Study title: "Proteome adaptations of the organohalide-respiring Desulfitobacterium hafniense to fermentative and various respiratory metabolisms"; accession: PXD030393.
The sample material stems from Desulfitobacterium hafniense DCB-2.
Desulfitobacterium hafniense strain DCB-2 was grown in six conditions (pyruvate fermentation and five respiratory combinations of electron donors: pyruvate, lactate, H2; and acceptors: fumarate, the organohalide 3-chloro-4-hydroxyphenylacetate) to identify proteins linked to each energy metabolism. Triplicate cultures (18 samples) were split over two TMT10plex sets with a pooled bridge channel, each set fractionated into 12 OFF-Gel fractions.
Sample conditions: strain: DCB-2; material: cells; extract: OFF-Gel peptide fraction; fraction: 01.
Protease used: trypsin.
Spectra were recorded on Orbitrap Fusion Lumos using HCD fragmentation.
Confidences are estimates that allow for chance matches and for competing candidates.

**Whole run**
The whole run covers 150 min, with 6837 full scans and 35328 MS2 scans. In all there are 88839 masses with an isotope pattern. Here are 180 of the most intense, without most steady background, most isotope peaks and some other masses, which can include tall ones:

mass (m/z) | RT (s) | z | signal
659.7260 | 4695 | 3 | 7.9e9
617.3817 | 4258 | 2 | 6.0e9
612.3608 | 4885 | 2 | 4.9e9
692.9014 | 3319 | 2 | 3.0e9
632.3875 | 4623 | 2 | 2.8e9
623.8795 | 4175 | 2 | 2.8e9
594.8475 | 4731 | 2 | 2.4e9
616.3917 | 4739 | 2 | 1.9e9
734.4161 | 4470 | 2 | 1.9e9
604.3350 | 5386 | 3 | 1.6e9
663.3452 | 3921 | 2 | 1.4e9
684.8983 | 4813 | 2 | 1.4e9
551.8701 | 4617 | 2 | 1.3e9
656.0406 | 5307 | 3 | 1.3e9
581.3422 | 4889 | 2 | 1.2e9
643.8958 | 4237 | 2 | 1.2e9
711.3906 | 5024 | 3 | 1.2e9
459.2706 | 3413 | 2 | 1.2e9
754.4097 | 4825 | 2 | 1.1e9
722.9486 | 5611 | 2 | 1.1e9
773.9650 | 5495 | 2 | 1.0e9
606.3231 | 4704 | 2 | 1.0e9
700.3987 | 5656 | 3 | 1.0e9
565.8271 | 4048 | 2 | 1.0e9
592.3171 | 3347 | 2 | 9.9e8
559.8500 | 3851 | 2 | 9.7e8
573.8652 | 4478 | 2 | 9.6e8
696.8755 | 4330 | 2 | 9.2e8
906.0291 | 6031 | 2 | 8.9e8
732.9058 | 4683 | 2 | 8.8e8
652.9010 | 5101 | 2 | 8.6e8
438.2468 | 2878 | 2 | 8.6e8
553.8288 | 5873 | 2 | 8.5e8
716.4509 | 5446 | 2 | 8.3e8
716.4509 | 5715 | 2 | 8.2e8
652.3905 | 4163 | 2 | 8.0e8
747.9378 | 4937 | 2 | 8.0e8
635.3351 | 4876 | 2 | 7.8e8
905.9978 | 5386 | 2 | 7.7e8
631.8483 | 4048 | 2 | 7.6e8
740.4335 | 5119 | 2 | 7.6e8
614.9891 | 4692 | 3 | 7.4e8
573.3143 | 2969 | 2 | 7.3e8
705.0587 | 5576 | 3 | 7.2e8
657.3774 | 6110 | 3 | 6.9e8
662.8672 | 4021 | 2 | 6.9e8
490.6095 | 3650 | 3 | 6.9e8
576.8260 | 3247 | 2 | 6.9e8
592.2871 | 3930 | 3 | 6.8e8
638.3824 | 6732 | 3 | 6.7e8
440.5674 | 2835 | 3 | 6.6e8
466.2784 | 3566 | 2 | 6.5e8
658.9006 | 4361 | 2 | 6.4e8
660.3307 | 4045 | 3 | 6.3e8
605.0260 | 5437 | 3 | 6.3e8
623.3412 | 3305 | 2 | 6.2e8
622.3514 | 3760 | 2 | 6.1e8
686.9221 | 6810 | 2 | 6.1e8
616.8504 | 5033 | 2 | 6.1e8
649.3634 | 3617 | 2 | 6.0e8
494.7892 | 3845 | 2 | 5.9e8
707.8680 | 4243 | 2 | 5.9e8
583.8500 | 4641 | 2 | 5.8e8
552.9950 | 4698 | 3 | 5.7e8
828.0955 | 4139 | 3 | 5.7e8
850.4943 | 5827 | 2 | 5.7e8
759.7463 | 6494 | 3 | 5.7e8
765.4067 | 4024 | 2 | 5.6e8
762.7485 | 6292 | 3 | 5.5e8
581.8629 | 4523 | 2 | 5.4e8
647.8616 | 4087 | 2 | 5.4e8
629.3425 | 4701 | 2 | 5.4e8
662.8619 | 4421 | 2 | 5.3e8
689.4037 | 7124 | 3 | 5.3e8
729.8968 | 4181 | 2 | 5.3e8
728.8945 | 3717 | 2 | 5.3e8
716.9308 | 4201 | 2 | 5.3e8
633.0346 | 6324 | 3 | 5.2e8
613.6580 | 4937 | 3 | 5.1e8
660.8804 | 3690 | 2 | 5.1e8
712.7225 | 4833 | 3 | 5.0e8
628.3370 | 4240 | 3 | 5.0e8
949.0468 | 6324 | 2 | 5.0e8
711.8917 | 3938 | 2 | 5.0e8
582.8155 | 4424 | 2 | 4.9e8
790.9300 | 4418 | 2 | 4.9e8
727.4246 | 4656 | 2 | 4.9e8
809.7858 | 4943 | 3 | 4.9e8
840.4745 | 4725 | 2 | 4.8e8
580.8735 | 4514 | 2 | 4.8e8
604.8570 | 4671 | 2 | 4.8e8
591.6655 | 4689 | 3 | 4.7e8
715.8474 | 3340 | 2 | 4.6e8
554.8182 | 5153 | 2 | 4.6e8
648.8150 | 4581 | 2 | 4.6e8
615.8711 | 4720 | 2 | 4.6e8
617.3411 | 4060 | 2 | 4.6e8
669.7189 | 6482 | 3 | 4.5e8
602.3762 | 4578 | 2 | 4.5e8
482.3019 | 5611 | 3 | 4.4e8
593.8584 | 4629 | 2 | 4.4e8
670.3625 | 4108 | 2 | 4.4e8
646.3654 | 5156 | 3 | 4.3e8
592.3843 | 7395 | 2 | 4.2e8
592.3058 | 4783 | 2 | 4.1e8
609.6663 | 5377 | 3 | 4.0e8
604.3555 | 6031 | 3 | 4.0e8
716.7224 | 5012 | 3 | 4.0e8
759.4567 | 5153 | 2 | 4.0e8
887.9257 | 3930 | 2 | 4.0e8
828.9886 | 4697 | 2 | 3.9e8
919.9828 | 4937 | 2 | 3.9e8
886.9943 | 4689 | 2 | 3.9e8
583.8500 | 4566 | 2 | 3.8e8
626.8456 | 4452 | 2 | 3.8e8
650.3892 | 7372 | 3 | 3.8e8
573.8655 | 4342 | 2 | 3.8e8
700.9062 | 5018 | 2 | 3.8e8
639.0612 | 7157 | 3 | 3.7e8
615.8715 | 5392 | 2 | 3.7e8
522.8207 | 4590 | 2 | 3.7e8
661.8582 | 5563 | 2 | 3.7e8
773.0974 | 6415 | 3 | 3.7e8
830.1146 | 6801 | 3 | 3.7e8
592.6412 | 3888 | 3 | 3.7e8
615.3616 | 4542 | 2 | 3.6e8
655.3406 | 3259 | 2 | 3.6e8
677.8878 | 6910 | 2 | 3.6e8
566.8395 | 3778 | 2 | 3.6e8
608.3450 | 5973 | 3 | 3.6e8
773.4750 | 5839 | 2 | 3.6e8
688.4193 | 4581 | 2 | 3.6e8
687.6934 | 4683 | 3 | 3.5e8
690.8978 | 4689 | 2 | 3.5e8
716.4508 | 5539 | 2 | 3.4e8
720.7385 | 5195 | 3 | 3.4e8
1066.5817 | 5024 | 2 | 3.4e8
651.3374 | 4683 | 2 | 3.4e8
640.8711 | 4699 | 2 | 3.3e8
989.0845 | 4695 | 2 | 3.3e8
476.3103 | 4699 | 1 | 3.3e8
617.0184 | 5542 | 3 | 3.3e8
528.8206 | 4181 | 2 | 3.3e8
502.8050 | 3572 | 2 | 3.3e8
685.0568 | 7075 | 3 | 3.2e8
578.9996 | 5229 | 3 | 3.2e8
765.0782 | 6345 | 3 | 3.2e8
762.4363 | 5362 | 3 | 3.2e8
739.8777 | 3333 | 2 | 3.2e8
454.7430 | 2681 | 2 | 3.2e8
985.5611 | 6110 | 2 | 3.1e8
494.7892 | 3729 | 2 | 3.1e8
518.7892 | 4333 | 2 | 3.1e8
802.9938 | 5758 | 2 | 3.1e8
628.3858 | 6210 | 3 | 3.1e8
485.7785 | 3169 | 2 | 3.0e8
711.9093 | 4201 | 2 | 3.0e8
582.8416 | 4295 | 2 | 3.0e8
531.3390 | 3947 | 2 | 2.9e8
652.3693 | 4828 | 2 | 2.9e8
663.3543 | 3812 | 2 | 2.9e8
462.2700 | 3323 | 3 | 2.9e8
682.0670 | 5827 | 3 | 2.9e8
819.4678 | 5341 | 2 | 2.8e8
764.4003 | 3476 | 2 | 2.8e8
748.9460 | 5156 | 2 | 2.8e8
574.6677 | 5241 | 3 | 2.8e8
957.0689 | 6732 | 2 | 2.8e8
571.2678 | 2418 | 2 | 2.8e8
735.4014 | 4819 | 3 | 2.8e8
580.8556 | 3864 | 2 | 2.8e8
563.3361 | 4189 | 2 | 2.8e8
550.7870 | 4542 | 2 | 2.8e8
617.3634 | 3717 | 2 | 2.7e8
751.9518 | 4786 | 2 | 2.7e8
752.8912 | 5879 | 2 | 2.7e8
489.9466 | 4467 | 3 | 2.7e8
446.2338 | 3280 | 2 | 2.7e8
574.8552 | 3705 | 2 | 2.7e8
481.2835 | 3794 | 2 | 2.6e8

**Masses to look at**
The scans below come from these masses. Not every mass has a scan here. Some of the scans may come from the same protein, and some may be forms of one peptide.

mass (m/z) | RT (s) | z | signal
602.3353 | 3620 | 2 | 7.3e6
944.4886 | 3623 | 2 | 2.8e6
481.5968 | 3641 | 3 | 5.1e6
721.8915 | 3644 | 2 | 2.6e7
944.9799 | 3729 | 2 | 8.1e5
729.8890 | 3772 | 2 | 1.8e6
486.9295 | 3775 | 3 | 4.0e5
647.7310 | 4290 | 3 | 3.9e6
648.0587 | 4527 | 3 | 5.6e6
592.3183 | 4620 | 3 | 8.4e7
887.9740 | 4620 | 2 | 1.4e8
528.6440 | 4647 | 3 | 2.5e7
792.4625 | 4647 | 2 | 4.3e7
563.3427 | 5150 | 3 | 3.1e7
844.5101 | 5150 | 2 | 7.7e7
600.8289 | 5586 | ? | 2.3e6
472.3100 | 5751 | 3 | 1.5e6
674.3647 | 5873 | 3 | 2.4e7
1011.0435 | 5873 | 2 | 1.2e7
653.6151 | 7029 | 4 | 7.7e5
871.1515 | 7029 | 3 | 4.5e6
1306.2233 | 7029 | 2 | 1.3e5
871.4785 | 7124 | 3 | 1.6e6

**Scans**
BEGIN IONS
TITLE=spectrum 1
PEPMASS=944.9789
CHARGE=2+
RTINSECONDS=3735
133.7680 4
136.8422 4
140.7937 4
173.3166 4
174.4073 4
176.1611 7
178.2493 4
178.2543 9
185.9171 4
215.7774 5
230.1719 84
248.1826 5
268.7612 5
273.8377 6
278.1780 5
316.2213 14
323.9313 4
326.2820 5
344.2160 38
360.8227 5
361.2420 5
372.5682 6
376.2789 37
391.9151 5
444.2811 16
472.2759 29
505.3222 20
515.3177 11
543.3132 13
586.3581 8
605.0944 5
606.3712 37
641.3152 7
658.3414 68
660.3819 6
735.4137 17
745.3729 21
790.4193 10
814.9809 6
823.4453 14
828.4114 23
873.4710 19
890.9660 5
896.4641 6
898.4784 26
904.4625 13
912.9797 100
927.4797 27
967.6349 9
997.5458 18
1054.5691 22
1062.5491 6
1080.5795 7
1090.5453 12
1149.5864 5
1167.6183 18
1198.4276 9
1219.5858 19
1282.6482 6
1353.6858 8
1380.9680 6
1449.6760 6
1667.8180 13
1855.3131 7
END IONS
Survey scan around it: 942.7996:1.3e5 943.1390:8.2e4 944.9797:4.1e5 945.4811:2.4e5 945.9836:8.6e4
Sequence: [TMT6plex]-NQADSM[Oxidation]VYQ[Deamidated]TEK[TMT6plex]
How sure: 99%
Source protein: Chaperone protein DnaK (dnaK, B8FUN4)
Fragment ions:
m/z 230.1719: whole tag
m/z 316.2213: a(1)+
m/z 344.2160: b(1)+
m/z 376.2789: y(1)+
m/z 444.2811: a(2)+
m/z 472.2759: b(2)+
m/z 505.3222: y(2)+
m/z 515.3177: a(3)+
m/z 543.3132: b(3)+
m/z 606.3712: y(3)+
m/z 641.3152: b(4)-NH3+
m/z 658.3414: b(4)+
m/z 735.4137: y(4)+
m/z 745.3729: b(5)+
m/z 828.4114: b(6)-CH4SO+
m/z 898.4784: y(5)+
m/z 912.9797: p-CH4SO++
m/z 927.4797: b(7)-CH4SO+
m/z 997.5458: y(6)+
m/z 1080.5795: y(7)-CH4SO+
m/z 1090.5453: b(8)-CH4SO+
m/z 1167.6183: y(8)-CH4SO+
m/z 1219.5858: b(9)-CH4SO+
m/z 1282.6482: y(9)-CH4SO+
m/z 1353.6858: y(10)-CH4SO+
m/z 1449.6760: b(11)-CH4SO+

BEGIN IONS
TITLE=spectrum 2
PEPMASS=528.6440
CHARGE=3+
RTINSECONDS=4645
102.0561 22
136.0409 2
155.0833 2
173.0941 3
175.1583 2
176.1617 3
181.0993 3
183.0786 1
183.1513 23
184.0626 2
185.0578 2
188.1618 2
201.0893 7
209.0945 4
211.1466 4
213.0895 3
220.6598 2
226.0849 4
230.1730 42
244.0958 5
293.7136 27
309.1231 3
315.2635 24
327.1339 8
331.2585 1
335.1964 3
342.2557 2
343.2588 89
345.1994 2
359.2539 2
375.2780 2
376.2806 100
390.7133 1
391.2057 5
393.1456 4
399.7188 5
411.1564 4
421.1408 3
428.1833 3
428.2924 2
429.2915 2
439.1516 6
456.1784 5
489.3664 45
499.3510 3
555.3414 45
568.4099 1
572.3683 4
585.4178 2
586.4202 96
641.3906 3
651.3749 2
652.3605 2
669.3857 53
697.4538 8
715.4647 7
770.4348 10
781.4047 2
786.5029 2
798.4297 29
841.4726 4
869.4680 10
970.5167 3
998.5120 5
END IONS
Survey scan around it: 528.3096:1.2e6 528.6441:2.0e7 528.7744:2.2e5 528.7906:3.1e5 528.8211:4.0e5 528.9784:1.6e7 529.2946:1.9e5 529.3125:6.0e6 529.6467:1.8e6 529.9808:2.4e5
Sequence: [TMT6plex]-IPDNEAEPIK[TMT6plex]
How sure: 99%
Source protein: Chaperone protein DnaK (dnaK, B8FUN4)
Fragment ions:
m/z 102.0561: immonium E
m/z 173.0941: int(EA-CO)
m/z 183.0786: int(EA-H2O)
m/z 183.1513: int(PI-CO)
m/z 201.0893: int(EA)
m/z 211.1466: int(PI)
m/z 213.0895: int(PD)
m/z 226.0849: int(NE-H2O)
m/z 230.1730: whole tag
m/z 244.0958: int(NE)
m/z 293.7136: y(3)++
m/z 315.2635: a(1)+
m/z 327.1339: int(PDN)
m/z 343.2588: b(1)+
m/z 359.2539: y(1)-NH3+
m/z 376.2806: y(1)+
m/z 456.1784: int(PDNE)
m/z 489.3664: y(2)+
m/z 555.3414: b(3)+
m/z 568.4099: y(3)-H2O+
m/z 586.4202: y(3)+
m/z 641.3906: a(4)+
m/z 651.3749: b(4)-H2O+
m/z 652.3605: b(4)-NH3+
m/z 669.3857: b(4)+
m/z 697.4538: y(4)-H2O+
m/z 715.4647: y(4)+
m/z 770.4348: a(5)+
m/z 781.4047: b(5)-NH3+
m/z 786.5029: y(5)+
m/z 798.4297: b(5)+
m/z 841.4726: a(6)+
m/z 869.4680: b(6)+
m/z 970.5167: a(7)+
m/z 998.5120: b(7)+

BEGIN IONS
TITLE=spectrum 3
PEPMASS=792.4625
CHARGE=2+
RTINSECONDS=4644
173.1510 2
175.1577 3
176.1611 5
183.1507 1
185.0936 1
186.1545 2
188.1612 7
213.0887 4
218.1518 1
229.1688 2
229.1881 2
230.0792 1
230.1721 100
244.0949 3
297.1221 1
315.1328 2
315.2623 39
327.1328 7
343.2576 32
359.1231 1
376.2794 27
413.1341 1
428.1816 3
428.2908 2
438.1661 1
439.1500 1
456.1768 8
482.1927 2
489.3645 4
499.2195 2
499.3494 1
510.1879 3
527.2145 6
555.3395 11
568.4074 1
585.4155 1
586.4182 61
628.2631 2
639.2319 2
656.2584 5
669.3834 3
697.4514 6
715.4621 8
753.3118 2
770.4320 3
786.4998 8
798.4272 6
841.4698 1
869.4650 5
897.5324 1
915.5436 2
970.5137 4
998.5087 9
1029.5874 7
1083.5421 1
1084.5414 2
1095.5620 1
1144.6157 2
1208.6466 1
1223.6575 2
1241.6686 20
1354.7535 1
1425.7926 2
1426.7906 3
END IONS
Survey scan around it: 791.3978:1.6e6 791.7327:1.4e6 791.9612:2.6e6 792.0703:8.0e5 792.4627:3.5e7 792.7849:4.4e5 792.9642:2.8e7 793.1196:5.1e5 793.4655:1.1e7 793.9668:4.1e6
Same neutral mass as scan 2, at another charge and at about the same time. The peaks in common include scan 2's b(5)+, b(6)+, b(7)+, y(1)+, y(2)+, y(3)+, y(4)+ and y(5)+.
Sequence: [TMT6plex]-IPDNEAEPIK[TMT6plex]
How sure: 99%
Source protein: Chaperone protein DnaK (dnaK, B8FUN4)
Fragment ions:
m/z 185.0936: int(PD-CO)
m/z 213.0887: int(PD)
m/z 230.0792: int(DN)
m/z 230.1721: whole tag
m/z 244.0949: int(NE)
m/z 297.1221: int(NEA-H2O)
m/z 315.1328: int(NEA)
m/z 315.2623: a(1)+
m/z 327.1328: int(PDN)
m/z 343.2576: b(1)+
m/z 359.1231: int(DNE)
m/z 376.2794: y(1)+
m/z 456.1768: int(PDNE)
m/z 489.3645: y(2)+
m/z 527.2145: int(PDNEA)
m/z 555.3395: b(3)+
m/z 568.4074: y(3)-H2O+
m/z 586.4182: y(3)+
m/z 656.2584: int(PDNEAE)
m/z 669.3834: b(4)+
m/z 697.4514: y(4)-H2O+
m/z 715.4621: y(4)+
m/z 770.4320: a(5)+
m/z 786.4998: y(5)+
m/z 798.4272: b(5)+
m/z 841.4698: a(6)+
m/z 869.4650: b(6)+
m/z 897.5324: y(6)-H2O+
m/z 915.5436: y(6)+
m/z 970.5137: a(7)+
m/z 998.5087: b(7)+
m/z 1029.5874: y(7)+
m/z 1095.5620: b(8)+
m/z 1144.6157: y(8)+
m/z 1208.6466: b(9)+
m/z 1223.6575: y(9)-H2O+
m/z 1241.6686: y(9)+

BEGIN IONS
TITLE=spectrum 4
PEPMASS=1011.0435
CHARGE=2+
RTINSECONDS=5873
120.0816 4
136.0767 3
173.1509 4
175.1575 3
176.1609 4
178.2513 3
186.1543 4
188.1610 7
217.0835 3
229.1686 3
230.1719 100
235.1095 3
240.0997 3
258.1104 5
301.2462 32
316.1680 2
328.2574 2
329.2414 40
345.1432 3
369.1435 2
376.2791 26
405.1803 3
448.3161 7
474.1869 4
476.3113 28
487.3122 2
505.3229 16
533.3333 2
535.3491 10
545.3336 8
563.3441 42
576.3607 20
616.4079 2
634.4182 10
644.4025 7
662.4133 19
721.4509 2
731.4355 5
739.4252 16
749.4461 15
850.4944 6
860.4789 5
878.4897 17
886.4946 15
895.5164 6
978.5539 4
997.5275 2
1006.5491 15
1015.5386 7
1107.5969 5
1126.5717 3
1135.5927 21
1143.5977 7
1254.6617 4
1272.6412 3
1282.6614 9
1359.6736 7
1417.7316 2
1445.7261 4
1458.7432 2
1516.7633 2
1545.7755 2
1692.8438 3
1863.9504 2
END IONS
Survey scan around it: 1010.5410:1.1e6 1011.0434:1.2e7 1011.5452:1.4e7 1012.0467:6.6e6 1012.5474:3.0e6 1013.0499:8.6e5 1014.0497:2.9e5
Sequence: [TMT6plex]-VFSVSEQEFYAEK[TMT6plex]
How sure: 99%
Source protein: Uncharacterized protein (Dhaf_0281, B8G0T0)
Fragment ions:
m/z 120.0816: immonium F
m/z 136.0767: immonium Y
m/z 217.0835: int(SE)
m/z 230.1719: whole tag
m/z 235.1095: int(FS)
m/z 240.0997: int(EQ-H2O)
m/z 258.1104: int(EQ)
m/z 301.2462: a(1)+
m/z 329.2414: b(1)+
m/z 345.1432: int(SEQ)
m/z 376.2791: y(1)+
m/z 405.1803: int(QEF)
m/z 448.3161: a(2)+
m/z 474.1869: int(SEQE)
m/z 476.3113: b(2)+
m/z 487.3122: y(2)-H2O+
m/z 505.3229: y(2)+
m/z 535.3491: a(3)+
m/z 545.3336: b(3)-H2O+
m/z 563.3441: b(3)+
m/z 576.3607: y(3)+
m/z 634.4182: a(4)+
m/z 644.4025: b(4)-H2O+
m/z 662.4133: b(4)+
m/z 721.4509: a(5)+
m/z 731.4355: b(5)-H2O+
m/z 739.4252: y(4)+
m/z 749.4461: b(5)+
m/z 850.4944: a(6)+
m/z 860.4789: b(6)-H2O+
m/z 878.4897: b(6)+
m/z 886.4946: y(5)+
m/z 978.5539: a(7)+
m/z 997.5275: y(6)-H2O+
m/z 1006.5491: b(7)+
m/z 1015.5386: y(6)+
m/z 1107.5969: a(8)+
m/z 1126.5717: y(7)-NH3+
m/z 1135.5927: b(8)+
m/z 1143.5977: y(7)+
m/z 1254.6617: a(9)+
m/z 1272.6412: y(8)+
m/z 1282.6614: b(9)+
m/z 1359.6736: y(9)+
m/z 1417.7316: a(10)+
m/z 1445.7261: b(10)+
m/z 1458.7432: y(10)+
m/z 1516.7633: b(11)+
m/z 1545.7755: y(11)+
m/z 1692.8438: y(12)+

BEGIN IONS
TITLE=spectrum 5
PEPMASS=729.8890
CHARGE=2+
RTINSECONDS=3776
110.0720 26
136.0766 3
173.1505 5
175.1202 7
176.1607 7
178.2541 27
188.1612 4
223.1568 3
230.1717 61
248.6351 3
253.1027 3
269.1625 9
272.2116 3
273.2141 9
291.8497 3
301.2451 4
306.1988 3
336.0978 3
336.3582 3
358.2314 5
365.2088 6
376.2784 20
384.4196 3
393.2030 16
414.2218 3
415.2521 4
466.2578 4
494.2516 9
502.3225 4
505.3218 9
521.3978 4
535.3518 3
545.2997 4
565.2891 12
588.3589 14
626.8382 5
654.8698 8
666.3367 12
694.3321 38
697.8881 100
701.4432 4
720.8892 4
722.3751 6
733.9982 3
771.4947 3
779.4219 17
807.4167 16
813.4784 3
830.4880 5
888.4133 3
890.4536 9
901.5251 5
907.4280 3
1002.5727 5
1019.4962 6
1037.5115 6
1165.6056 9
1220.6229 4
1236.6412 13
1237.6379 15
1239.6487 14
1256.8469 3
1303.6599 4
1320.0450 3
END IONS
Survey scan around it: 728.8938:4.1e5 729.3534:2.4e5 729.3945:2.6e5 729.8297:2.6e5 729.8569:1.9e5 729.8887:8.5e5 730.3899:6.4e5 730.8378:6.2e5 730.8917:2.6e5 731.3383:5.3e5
Sequence: [TMT6plex]-M[Dioxidation]TAEIM[Oxidation]EK[TMT6plex]
How sure: 90%
Source protein: UPF0342 protein DSY1594 (DSY1594, Q24X59)
Fragment ions:
m/z 230.1717: whole tag
m/z 365.2088: a(1)+
m/z 376.2784: y(1)+
m/z 393.2030: b(1)+
m/z 466.2578: a(2)+
m/z 494.2516: b(2)+
m/z 505.3218: y(2)+
m/z 565.2891: b(3)+
m/z 588.3589: y(3)-CH4SO+
m/z 666.3367: a(4)+
m/z 694.3321: b(4)+
m/z 697.8881: p-CH4SO++
m/z 701.4432: y(4)-CH4SO+
m/z 720.8892: p-H2O++
m/z 779.4219: a(5)+
m/z 807.4167: b(5)+
m/z 830.4880: y(5)-CH4SO+
m/z 890.4536: b(6)-CH4SO+
m/z 901.5251: y(6)-CH4SO+
m/z 1002.5727: y(7)-CH4SO+
m/z 1019.4962: b(7)-CH4SO+

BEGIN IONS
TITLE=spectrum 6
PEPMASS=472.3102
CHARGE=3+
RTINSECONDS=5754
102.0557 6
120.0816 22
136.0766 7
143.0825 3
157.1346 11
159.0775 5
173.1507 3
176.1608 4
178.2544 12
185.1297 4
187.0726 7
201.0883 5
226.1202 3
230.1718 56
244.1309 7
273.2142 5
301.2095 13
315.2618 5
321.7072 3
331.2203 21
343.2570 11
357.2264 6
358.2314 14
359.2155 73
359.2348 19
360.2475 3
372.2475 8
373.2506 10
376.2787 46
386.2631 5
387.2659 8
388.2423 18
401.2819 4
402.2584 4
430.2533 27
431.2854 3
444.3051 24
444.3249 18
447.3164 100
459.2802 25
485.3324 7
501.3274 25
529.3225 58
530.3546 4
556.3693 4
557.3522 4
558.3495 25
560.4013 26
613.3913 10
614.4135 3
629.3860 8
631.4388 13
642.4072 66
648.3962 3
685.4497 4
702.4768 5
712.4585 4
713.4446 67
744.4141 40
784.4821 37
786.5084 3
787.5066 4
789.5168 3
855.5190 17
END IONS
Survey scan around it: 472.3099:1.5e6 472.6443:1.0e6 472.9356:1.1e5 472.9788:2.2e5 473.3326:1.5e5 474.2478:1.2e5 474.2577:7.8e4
Sequence: [TMT6plex]-AEVLAAAIAK[TMT6plex]
How sure: 99%
Source protein: UPF0342 protein DSY1594 (DSY1594, Q24X59)
Fragment ions:
m/z 102.0557: immonium E
m/z 143.0825: int(AA)
m/z 157.1346: int(LA-CO)
m/z 185.1297: int(LA)
m/z 230.1718: whole tag
m/z 273.2142: a(1)+
m/z 301.2095: b(1)+
m/z 376.2787: y(1)+
m/z 402.2584: a(2)+
m/z 430.2533: b(2)+
m/z 447.3164: y(2)+
m/z 501.3274: a(3)+
m/z 529.3225: b(3)+
m/z 560.4013: y(3)+
m/z 614.4135: y(4)-NH3+
m/z 631.4388: y(4)+
m/z 642.4072: b(4)+
m/z 685.4497: y(5)-NH3+
m/z 702.4768: y(5)+
m/z 713.4446: b(5)+
m/z 784.4821: b(6)+
m/z 855.5190: b(7)+

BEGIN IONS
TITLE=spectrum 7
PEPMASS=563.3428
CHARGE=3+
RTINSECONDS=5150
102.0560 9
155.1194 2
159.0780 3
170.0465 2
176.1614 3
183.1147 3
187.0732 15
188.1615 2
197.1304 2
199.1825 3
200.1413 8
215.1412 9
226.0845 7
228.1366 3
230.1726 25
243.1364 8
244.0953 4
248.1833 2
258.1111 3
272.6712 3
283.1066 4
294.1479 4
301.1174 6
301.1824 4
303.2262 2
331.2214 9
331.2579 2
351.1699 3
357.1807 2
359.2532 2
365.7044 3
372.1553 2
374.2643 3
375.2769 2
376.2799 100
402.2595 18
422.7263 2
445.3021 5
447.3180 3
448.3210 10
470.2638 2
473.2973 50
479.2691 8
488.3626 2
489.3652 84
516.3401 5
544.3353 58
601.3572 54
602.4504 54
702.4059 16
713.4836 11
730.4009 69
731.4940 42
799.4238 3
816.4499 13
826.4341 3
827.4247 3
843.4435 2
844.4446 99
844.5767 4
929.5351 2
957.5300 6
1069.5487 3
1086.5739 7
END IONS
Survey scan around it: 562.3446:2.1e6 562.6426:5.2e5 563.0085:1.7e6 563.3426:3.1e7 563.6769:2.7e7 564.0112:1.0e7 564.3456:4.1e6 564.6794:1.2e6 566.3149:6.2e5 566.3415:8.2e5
Sequence: [TMT6plex]-TAAAGENIELIK[TMT6plex]
How sure: 99%
Source protein: Chaperone protein DnaK (dnaK, B8FUN4)
Fragment ions:
m/z 102.0560: immonium E
m/z 159.0780: int(GE-CO)
m/z 187.0732: int(GE)
m/z 200.1413: int(NI-CO)
m/z 215.1412: int(IE-CO)
m/z 226.0845: int(EN-H2O)
m/z 228.1366: int(NI)
m/z 230.1726: whole tag
m/z 243.1364: int(IE)
m/z 244.0953: int(EN)
m/z 258.1111: int(AGE)
m/z 283.1066: int(GEN-H2O)
m/z 301.1174: int(GEN)
m/z 303.2262: a(1)+
m/z 331.2214: b(1)+
m/z 357.1807: int(ENI)
m/z 359.2532: y(1)-NH3+
m/z 372.1553: int(AGEN)
m/z 374.2643: a(2)+
m/z 376.2799: y(1)+
m/z 402.2595: b(2)+
m/z 445.3021: a(3)+
m/z 470.2638: int(NIEL)
m/z 473.2973: b(3)+
m/z 489.3652: y(2)+
m/z 516.3401: a(4)+
m/z 544.3353: b(4)+
m/z 601.3572: b(5)+
m/z 602.4504: y(3)+
m/z 702.4059: a(6)+
m/z 713.4836: y(4)-H2O+
m/z 730.4009: b(6)+
m/z 731.4940: y(4)+
m/z 816.4499: a(7)+
m/z 826.4341: b(7)-H2O+
m/z 827.4247: b(7)-NH3+
m/z 844.4446: b(7)+
m/z 844.5767: y(5)+
m/z 929.5351: a(8)+
m/z 957.5300: b(8)+
m/z 1069.5487: b(9)-NH3+
m/z 1086.5739: b(9)+

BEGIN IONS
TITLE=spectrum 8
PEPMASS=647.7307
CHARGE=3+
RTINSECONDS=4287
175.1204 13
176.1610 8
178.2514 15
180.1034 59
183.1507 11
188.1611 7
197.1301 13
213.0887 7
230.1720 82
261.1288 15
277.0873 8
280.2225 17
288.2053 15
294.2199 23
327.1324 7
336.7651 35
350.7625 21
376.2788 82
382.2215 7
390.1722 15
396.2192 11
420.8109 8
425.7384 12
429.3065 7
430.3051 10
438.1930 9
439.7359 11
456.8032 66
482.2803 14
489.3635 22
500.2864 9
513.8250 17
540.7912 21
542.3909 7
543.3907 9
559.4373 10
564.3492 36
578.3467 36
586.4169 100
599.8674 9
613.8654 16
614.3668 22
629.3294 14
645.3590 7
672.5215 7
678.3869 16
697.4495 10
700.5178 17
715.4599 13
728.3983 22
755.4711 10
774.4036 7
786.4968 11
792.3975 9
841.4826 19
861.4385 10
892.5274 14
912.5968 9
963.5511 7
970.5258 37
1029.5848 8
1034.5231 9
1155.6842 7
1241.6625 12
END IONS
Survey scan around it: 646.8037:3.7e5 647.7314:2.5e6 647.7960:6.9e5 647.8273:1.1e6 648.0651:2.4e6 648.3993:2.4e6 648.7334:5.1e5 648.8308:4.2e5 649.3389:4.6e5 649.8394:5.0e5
Relative to scan 3, this peptide measures about 357.26 Da heavier. Shared peaks include scan 3's y(1)+, y(2)+, y(3)+, y(4)+, y(5)+, y(7)+ and y(9)+. Moved by the same mass: scan 3's b(1)+ to 700.5178 (b(2)+ here), b(3)+ to 912.5968 (b(4)+ here), b(5)+ to 1155.6842 (b(6)+ here).
Sequence: [TMT6plex]-K[TMT6plex]IPDNEAEPIK[TMT6plex]
How sure: 99%
Source protein: Chaperone protein DnaK (dnaK, B8FUN4)
Fragment ions:
m/z 213.0887: int(PD)
m/z 230.1720: whole tag
m/z 294.2199: b(1)++
m/z 327.1324: int(PDN)
m/z 350.7625: b(2)++
m/z 376.2788: y(1)+
m/z 456.8032: b(4)++
m/z 489.3635: y(2)+
m/z 513.8250: b(5)++
m/z 559.4373: a(1)+
m/z 578.3467: b(6)++
m/z 586.4169: y(3)+
m/z 613.8654: b(7)++
m/z 614.3668: b(7)++ M+1
m/z 672.5215: a(2)+
m/z 678.3869: b(8)++
m/z 697.4495: y(4)-H2O+
m/z 700.5178: b(2)+
m/z 715.4599: y(4)+
m/z 786.4968: y(5)+
m/z 912.5968: b(4)+
m/z 1029.5848: y(7)+
m/z 1155.6842: b(6)+
m/z 1241.6625: y(9)+

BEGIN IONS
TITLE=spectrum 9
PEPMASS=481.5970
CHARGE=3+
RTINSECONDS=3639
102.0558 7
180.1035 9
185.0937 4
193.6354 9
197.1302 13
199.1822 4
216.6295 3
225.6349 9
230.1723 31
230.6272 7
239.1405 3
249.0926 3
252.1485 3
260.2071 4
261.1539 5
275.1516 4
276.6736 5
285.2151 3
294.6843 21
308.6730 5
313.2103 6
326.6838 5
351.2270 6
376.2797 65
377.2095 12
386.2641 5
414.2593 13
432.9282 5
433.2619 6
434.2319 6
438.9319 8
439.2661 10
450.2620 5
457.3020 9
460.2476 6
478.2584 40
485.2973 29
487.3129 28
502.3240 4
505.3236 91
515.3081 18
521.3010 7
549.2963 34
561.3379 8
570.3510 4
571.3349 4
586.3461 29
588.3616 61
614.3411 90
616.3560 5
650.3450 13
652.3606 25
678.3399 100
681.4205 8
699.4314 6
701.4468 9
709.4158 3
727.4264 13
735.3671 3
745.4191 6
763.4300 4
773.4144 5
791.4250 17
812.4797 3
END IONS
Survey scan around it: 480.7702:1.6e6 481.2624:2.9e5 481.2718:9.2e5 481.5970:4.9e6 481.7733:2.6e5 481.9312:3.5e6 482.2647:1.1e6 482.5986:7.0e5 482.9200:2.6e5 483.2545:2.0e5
Relative to scan 5, this peptide measures about 15.99 Da lighter. The peaks in common include scan 5's y(1)+ and y(2)+. Moved by the same mass: that scan's b(1)+ to 377.2095, b(2)+ to 478.2584, b(3)+ to 549.2963, b(4)+ to 678.3399, b(5)+ to 791.4250.
Sequence: [TMT6plex]-M[Oxidation]TAEIM[Oxidation]EK[TMT6plex]
How sure: 99%
Source protein: UPF0342 protein DSY1594 (DSY1594, Q24X59)
Fragment ions:
m/z 102.0558: immonium E
m/z 230.1723: whole tag
m/z 294.6843: y(3)-CH4SO++
m/z 326.6838: y(3)++
m/z 376.2797: y(1)+
m/z 377.2095: b(1)+
m/z 414.2593: b(2)-CH4SO+
m/z 450.2620: a(2)+
m/z 460.2476: b(2)-H2O+
m/z 478.2584: b(2)+
m/z 485.2973: b(3)-CH4SO+
m/z 487.3129: y(2)-H2O+
m/z 505.3236: y(2)+
m/z 521.3010: a(3)+
m/z 549.2963: b(3)+
m/z 588.3616: y(3)-CH4SO+
m/z 614.3411: b(4)-CH4SO+
m/z 650.3450: a(4)+
m/z 652.3606: y(3)+
m/z 678.3399: b(4)+
m/z 701.4468: y(4)-CH4SO+
m/z 727.4264: b(5)-CH4SO+
m/z 763.4300: a(5)+
m/z 773.4144: b(5)-H2O+
m/z 791.4250: b(5)+

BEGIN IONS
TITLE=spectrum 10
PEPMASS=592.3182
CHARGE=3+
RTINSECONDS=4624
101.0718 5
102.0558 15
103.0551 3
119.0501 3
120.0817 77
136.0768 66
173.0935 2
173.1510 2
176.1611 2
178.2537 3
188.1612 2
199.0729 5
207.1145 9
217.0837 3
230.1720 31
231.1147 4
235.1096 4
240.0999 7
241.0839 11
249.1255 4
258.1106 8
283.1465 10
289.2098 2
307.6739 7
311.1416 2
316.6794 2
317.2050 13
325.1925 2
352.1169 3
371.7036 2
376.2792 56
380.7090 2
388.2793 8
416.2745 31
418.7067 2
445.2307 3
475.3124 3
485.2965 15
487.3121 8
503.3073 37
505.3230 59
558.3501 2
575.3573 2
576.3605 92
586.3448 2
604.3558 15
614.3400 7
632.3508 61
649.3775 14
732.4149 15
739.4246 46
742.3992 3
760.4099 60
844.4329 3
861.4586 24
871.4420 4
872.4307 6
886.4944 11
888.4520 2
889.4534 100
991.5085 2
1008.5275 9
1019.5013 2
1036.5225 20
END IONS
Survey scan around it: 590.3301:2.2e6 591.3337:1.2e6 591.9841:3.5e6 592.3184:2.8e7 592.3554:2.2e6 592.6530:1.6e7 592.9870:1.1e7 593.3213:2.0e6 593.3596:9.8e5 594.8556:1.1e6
Compared with scan 4, the neutral mass is about 246.14 Da lighter. Recurring here: scan 4's y(1)+, y(2)+, y(3)+, y(4)+ and y(5)+. Moved by the same mass: that scan's b(3)+ to 317.2050 (b(1)+ here), b(4)+ to 416.2745 (b(2)+ here), b(5)+ to 503.3073 (b(3)+ here), b(6)+ to 632.3508 (b(4)+ here), b(7)+ to 760.4099 (b(5)+ here).
Sequence: [TMT6plex]-SVSEQEFYAEK[TMT6plex]
How sure: 99%
Source protein: Uncharacterized protein (Dhaf_0281, B8G0T0)
Fragment ions:
m/z 101.0718: immonium Q
m/z 102.0558: immonium E
m/z 120.0817: immonium F
m/z 136.0768: immonium Y
m/z 199.0729: int(SE-H2O)
m/z 207.1145: int(YA-CO)
m/z 217.0837: int(SE)
m/z 230.1720: whole tag
m/z 235.1096: int(YA)
m/z 240.0999: int(EQ-H2O)
m/z 258.1106: int(EQ)
m/z 283.1465: int(FY-CO)
m/z 289.2098: a(1)+
m/z 311.1416: int(FY)
m/z 317.2050: b(1)+
m/z 376.2792: y(1)+
m/z 388.2793: a(2)+
m/z 416.2745: b(2)+
m/z 475.3124: a(3)+
m/z 485.2965: b(3)-H2O+
m/z 487.3121: y(2)-H2O+
m/z 503.3073: b(3)+
m/z 505.3230: y(2)+
m/z 558.3501: y(3)-H2O+
m/z 576.3605: y(3)+
m/z 604.3558: a(4)+
m/z 614.3400: b(4)-H2O+
m/z 632.3508: b(4)+
m/z 732.4149: a(5)+
m/z 739.4246: y(4)+
m/z 742.3992: b(5)-H2O+
m/z 760.4099: b(5)+
m/z 861.4586: a(6)+
m/z 871.4420: b(6)-H2O+
m/z 872.4307: b(6)-NH3+
m/z 886.4944: y(5)+
m/z 889.4534: b(6)+
m/z 1008.5275: a(7)+
m/z 1019.5013: b(7)-NH3+
m/z 1036.5225: b(7)+

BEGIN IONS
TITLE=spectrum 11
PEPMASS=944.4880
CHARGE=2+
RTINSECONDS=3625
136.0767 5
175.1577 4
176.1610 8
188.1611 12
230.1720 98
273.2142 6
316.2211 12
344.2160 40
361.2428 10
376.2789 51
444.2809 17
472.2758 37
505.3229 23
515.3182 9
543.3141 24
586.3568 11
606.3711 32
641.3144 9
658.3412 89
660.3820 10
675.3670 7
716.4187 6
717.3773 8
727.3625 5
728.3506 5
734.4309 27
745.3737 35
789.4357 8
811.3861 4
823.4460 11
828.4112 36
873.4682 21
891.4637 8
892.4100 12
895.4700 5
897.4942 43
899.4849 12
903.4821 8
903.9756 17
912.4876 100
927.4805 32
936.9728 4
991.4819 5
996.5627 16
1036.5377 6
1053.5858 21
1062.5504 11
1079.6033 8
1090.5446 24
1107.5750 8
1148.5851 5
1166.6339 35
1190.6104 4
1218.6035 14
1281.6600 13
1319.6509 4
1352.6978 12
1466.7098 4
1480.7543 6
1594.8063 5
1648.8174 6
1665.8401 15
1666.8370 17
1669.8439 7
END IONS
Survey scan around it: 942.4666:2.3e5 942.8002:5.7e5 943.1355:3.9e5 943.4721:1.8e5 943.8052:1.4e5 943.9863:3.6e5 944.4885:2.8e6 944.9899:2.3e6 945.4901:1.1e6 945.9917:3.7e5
Relative to scan 1, this peptide measures about 0.98 Da lighter. Recurring here: that scan's b(1)+, b(2)+, b(3)+, b(4)+, b(5)+, y(1)+, y(2)+ and y(3)+. Shifted by that mass: that scan's y(4)+ to 734.4309, y(5)+ to 897.4942, y(6)+ to 996.5627.
Sequence: [TMT6plex]-NQADSM[Oxidation]VYQTEK[TMT6plex]
How sure: 99%
Source protein: Chaperone protein DnaK (dnaK, B8FUN4)
Fragment ions:
m/z 136.0767: immonium Y
m/z 230.1720: whole tag
m/z 316.2211: a(1)+
m/z 344.2160: b(1)+
m/z 376.2789: y(1)+
m/z 444.2809: a(2)+
m/z 472.2758: b(2)+
m/z 505.3229: y(2)+
m/z 515.3182: a(3)+
m/z 543.3141: b(3)+
m/z 606.3711: y(3)+
m/z 641.3144: b(4)-NH3+
m/z 658.3412: b(4)+
m/z 716.4187: y(4)-H2O+
m/z 717.3773: a(5)+
m/z 727.3625: b(5)-H2O+
m/z 728.3506: b(5)-NH3+
m/z 734.4309: y(4)+
m/z 745.3737: b(5)+
m/z 828.4112: b(6)-CH4SO+
m/z 892.4100: b(6)+
m/z 897.4942: y(5)+
m/z 912.4876: p-CH4SO++
m/z 927.4805: b(7)-CH4SO+
m/z 991.4819: b(7)+
m/z 996.5627: y(6)+
m/z 1079.6033: y(7)-CH4SO+
m/z 1090.5446: b(8)-CH4SO+
m/z 1166.6339: y(8)-CH4SO+
m/z 1218.6035: b(9)-CH4SO+
m/z 1281.6600: y(9)-CH4SO+
m/z 1319.6509: b(10)-CH4SO+
m/z 1352.6978: y(10)-CH4SO+
m/z 1480.7543: y(11)-CH4SO+

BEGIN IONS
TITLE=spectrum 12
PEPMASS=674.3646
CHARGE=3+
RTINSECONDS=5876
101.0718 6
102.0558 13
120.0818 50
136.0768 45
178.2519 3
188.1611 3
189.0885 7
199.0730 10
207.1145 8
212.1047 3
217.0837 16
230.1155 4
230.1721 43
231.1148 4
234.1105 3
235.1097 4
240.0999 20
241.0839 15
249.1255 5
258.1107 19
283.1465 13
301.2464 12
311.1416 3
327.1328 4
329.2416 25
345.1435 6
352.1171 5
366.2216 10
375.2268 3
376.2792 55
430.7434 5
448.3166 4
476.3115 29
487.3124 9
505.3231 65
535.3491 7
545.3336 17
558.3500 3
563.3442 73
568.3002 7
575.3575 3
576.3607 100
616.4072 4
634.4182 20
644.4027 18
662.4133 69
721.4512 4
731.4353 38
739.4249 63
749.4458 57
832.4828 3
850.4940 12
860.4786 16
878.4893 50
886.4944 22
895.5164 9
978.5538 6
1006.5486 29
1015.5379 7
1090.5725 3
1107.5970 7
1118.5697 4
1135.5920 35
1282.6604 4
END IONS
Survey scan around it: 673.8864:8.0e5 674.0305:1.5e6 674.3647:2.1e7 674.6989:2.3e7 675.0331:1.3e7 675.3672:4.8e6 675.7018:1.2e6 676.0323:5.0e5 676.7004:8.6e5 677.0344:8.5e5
Same neutral mass as scan 4, at another charge and at about the same time. Recurring here: that scan's b(8)+, b(9)+, y(1)+, y(2)+, y(3)+, y(4)+, y(5)+ and y(6)+.
Sequence: [TMT6plex]-VFSVSEQEFYAEK[TMT6plex]
How sure: 99%
Source protein: Uncharacterized protein (Dhaf_0281, B8G0T0)
Fragment ions:
m/z 101.0718: immonium Q
m/z 102.0558: immonium E
m/z 120.0818: immonium F
m/z 136.0768: immonium Y
m/z 189.0885: int(SE-CO)
m/z 199.0730: int(SE-H2O)
m/z 207.1145: int(FS-CO)
m/z 217.0837: int(SE)
m/z 230.1155: int(EQ-CO)
m/z 230.1721: whole tag
m/z 235.1097: int(FS)
m/z 240.0999: int(EQ-H2O)
m/z 258.1107: int(EQ)
m/z 283.1465: int(FY-CO)
m/z 301.2464: a(1)+
m/z 311.1416: int(FY)
m/z 327.1328: int(SEQ-H2O)
m/z 329.2416: b(1)+
m/z 345.1435: int(SEQ)
m/z 376.2792: y(1)+
m/z 448.3166: a(2)+
m/z 476.3115: b(2)+
m/z 487.3124: y(2)-H2O+
m/z 505.3231: y(2)+
m/z 535.3491: a(3)+
m/z 545.3336: b(3)-H2O+
m/z 558.3500: y(3)-H2O+
m/z 563.3442: b(3)+
m/z 576.3607: y(3)+
m/z 634.4182: a(4)+
m/z 644.4027: b(4)-H2O+
m/z 662.4133: b(4)+
m/z 721.4512: a(5)+
m/z 731.4353: b(5)-H2O+
m/z 739.4249: y(4)+
m/z 749.4458: b(5)+
m/z 850.4940: a(6)+
m/z 860.4786: b(6)-H2O+
m/z 878.4893: b(6)+
m/z 886.4944: y(5)+
m/z 978.5538: a(7)+
m/z 1006.5486: b(7)+
m/z 1015.5379: y(6)+
m/z 1107.5970: a(8)+
m/z 1118.5697: b(8)-NH3+
m/z 1135.5920: b(8)+
m/z 1282.6604: b(9)+

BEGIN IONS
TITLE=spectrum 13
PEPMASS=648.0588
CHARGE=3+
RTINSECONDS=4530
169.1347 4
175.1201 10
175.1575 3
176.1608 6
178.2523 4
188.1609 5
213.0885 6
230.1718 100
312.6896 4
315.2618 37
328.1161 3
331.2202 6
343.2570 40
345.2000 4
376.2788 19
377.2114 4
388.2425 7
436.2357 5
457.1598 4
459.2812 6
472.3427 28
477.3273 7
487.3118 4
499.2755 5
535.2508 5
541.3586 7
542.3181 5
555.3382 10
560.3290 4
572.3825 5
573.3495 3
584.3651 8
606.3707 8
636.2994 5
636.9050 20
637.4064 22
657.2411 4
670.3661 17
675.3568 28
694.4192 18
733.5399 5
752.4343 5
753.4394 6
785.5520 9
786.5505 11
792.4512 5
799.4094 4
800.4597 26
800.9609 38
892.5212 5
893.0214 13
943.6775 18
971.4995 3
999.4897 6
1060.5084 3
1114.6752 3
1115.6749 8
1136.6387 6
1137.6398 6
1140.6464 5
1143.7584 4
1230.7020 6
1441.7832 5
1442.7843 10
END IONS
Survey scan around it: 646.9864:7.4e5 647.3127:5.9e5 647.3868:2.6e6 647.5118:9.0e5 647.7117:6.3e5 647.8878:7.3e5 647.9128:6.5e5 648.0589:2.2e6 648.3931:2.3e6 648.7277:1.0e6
Against scan 3, the neutral mass is about 358.24 Da heavier. Recurring here: scan 3's b(1)+, b(3)+ and y(1)+.
Sequence: [TMT6plex]-IPDN[Deamidated]EAEPIK[TMT6plex]K[TMT6plex]
How sure: 99%
Source protein: Chaperone protein DnaK (dnaK, B8FUN4)
Fragment ions:
m/z 230.1718: whole tag
m/z 315.2618: a(1)+
m/z 328.1161: int(PDN[Deamidated])
m/z 343.2570: b(1)+
m/z 376.2788: y(1)+
m/z 457.1598: int(PDN[Deamidated]E)
m/z 472.3427: y(4)++
m/z 555.3382: b(3)+
m/z 572.3825: y(6)++
m/z 636.9050: y(7)++
m/z 637.4064: y(7)++ M+1
m/z 657.2411: int(PDN[Deamidated]EAE)
m/z 670.3661: b(4)+
m/z 694.4192: y(8)++
m/z 733.5399: y(2)+
m/z 799.4094: b(5)+
m/z 800.4597: y(10)++
m/z 800.9609: y(10)++ M+1
m/z 943.6775: y(4)+
m/z 971.4995: a(7)+
m/z 999.4897: b(7)+
m/z 1143.7584: y(6)+

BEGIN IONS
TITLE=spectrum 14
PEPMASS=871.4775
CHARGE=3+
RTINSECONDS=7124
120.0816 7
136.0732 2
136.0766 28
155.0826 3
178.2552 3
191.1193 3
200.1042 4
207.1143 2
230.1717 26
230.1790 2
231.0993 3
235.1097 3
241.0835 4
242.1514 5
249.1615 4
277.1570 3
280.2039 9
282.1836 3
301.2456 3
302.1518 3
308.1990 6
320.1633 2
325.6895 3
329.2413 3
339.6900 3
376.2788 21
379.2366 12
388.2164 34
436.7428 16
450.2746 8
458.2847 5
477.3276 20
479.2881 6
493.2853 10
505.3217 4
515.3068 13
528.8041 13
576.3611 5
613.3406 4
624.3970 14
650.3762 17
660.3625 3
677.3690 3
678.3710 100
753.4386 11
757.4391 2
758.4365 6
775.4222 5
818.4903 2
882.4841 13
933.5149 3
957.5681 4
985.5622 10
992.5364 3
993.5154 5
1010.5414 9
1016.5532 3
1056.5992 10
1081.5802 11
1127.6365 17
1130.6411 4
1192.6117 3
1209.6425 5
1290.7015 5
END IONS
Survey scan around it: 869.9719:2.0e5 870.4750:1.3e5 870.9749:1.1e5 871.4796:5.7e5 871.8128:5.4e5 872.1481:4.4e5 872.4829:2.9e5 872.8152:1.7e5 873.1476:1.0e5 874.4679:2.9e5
Sequence: [TMT6plex]-VEGYPPIAAYLQAQEQ[Deamidated]FTK[TMT6plex]
How sure: 99%
Source protein: UPF0342 protein DSY1594 (DSY1594, Q24X59)
Fragment ions:
m/z 120.0816: immonium F
m/z 136.0766: immonium Y
m/z 200.1042: int(QA)
m/z 207.1143: int(AY-CO)
m/z 230.1717: whole tag
m/z 235.1097: int(AY)
m/z 242.1514: int(LQ)
m/z 249.1615: int(YL-CO)
m/z 277.1570: int(YL)
m/z 282.1836: int(PIA)
m/z 301.2456: a(1)+
m/z 308.1990: int(PPI)
m/z 329.2413: b(1)+
m/z 376.2788: y(1)+
m/z 379.2366: int(PPIA)
m/z 450.2746: int(PPIAA)
m/z 458.2847: b(2)+
m/z 477.3276: y(2)+
m/z 515.3068: b(3)+
m/z 613.3406: int(PPIAAY)
m/z 624.3970: y(3)+
m/z 650.3762: a(4)+
m/z 660.3625: b(4)-H2O+
m/z 678.3710: b(4)+
m/z 753.4386: y(4)+
m/z 775.4222: b(5)+
m/z 882.4841: y(5)+
m/z 957.5681: a(7)+
m/z 985.5622: b(7)+
m/z 992.5364: y(6)-H2O+
m/z 993.5154: y(6)-NH3+
m/z 1010.5414: y(6)+
m/z 1056.5992: b(8)+
m/z 1081.5802: y(7)+
m/z 1127.6365: b(9)+
m/z 1192.6117: y(8)-NH3+
m/z 1209.6425: y(8)+
m/z 1290.7015: b(10)+

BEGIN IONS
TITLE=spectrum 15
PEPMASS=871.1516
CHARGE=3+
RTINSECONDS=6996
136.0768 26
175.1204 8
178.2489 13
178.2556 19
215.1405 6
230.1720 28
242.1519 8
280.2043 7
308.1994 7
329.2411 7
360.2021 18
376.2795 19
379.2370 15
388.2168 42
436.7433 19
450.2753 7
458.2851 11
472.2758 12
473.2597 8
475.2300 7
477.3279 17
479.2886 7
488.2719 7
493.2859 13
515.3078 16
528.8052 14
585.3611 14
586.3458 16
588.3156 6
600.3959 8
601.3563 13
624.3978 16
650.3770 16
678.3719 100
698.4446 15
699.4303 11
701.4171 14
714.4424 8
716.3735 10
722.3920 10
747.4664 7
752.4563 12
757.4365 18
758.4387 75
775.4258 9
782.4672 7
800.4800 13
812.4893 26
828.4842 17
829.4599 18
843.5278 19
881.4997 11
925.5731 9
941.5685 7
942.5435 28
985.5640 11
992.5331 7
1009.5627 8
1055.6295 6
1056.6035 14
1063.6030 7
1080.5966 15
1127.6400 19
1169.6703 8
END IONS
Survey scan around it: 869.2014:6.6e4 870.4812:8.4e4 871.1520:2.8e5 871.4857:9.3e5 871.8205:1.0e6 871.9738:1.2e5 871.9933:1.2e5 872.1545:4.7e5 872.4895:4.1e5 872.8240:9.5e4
Compared with scan 14, the neutral mass is about 0.98 Da lighter. Recurring here: that scan's b(4)+, b(5)+, b(7)+, b(8)+, b(9)+, y(1)+, y(2)+ and y(3)+. Moved by the same mass: scan 14's y(4)+ to 752.4563, y(5)+ to 881.4997, y(6)+ to 1009.5627, y(7)+ to 1080.5966.
Sequence: [TMT6plex]-VEGYPPIAAYLQAQEQFTK[TMT6plex]
How sure: 99%
Source protein: UPF0342 protein DSY1594 (DSY1594, Q24X59)
Fragment ions:
m/z 136.0768: immonium Y
m/z 230.1720: whole tag
m/z 308.1994: int(PPI)
m/z 329.2411: b(1)+
m/z 376.2795: y(1)+
m/z 379.2370: int(PPIA)
m/z 450.2753: int(PPIAA)
m/z 458.2851: b(2)+
m/z 477.3279: y(2)+
m/z 515.3078: b(3)+
m/z 624.3978: y(3)+
m/z 650.3770: a(4)+
m/z 678.3719: b(4)+
m/z 752.4563: y(4)+
m/z 775.4258: b(5)+
m/z 881.4997: y(5)+
m/z 985.5640: b(7)+
m/z 992.5331: y(6)-NH3+
m/z 1009.5627: y(6)+
m/z 1056.6035: b(8)+
m/z 1080.5966: y(7)+
m/z 1127.6400: b(9)+

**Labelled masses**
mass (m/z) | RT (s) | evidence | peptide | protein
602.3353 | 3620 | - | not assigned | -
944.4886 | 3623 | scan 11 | [TMT6plex]-NQADSM[Oxidation]VYQTEK[TMT6plex] | dnaK
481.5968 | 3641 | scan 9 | [TMT6plex]-M[Oxidation]TAEIM[Oxidation]EK[TMT6plex] | DSY1594
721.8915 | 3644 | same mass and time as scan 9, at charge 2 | [TMT6plex]-M[Oxidation]TAEIM[Oxidation]EK[TMT6plex] | DSY1594
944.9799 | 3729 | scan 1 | [TMT6plex]-NQADSM[Oxidation]VYQ[Deamidated]TEK[TMT6plex] | dnaK
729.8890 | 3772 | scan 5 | [TMT6plex]-M[Dioxidation]TAEIM[Oxidation]EK[TMT6plex] | DSY1594
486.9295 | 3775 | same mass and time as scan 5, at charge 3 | [TMT6plex]-M[Dioxidation]TAEIM[Oxidation]EK[TMT6plex] | DSY1594
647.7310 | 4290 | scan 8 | [TMT6plex]-K[TMT6plex]IPDNEAEPIK[TMT6plex] | dnaK
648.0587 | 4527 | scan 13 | [TMT6plex]-IPDN[Deamidated]EAEPIK[TMT6plex]K[TMT6plex] | dnaK
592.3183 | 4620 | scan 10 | [TMT6plex]-SVSEQEFYAEK[TMT6plex] | Uncharacterized protein (B8G0T0)
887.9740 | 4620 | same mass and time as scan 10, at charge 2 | [TMT6plex]-SVSEQEFYAEK[TMT6plex] | Uncharacterized protein (B8G0T0)
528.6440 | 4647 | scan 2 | [TMT6plex]-IPDNEAEPIK[TMT6plex] | dnaK
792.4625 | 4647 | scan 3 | [TMT6plex]-IPDNEAEPIK[TMT6plex] | dnaK
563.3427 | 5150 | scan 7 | [TMT6plex]-TAAAGENIELIK[TMT6plex] | dnaK
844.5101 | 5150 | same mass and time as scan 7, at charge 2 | [TMT6plex]-TAAAGENIELIK[TMT6plex] | dnaK
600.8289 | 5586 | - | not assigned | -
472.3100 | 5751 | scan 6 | [TMT6plex]-AEVLAAAIAK[TMT6plex] | DSY1594
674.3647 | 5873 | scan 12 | [TMT6plex]-VFSVSEQEFYAEK[TMT6plex] | Uncharacterized protein (B8G0T0)
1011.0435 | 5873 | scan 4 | [TMT6plex]-VFSVSEQEFYAEK[TMT6plex] | Uncharacterized protein (B8G0T0)
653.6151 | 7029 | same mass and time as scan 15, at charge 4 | [TMT6plex]-VEGYPPIAAYLQAQEQFTK[TMT6plex] | DSY1594
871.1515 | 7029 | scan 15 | [TMT6plex]-VEGYPPIAAYLQAQEQFTK[TMT6plex] | DSY1594
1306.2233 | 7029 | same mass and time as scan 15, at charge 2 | [TMT6plex]-VEGYPPIAAYLQAQEQFTK[TMT6plex] | DSY1594
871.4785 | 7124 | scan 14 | [TMT6plex]-VEGYPPIAAYLQAQEQ[Deamidated]FTK[TMT6plex] | DSY1594

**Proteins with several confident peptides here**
- Scans 1, 2, 3, 7, 8, 11 and 13: 5 peptides of Chaperone protein DnaK (dnaK, B8FUN4). These scans cover residues 508-519, 527-538 and 545-556 of its 614 residues.
- Scans 4, 10 and 12: 2 peptides of Uncharacterized protein (Dhaf_0281, B8G0T0). These scans cover residues 17-29 of its 99 residues.
- Scans 5, 6, 9, 14 and 15: 3 peptides of UPF0342 protein DSY1594 (DSY1594, Q24X59). These scans cover residues 1-18 and 77-95 of its 131 residues.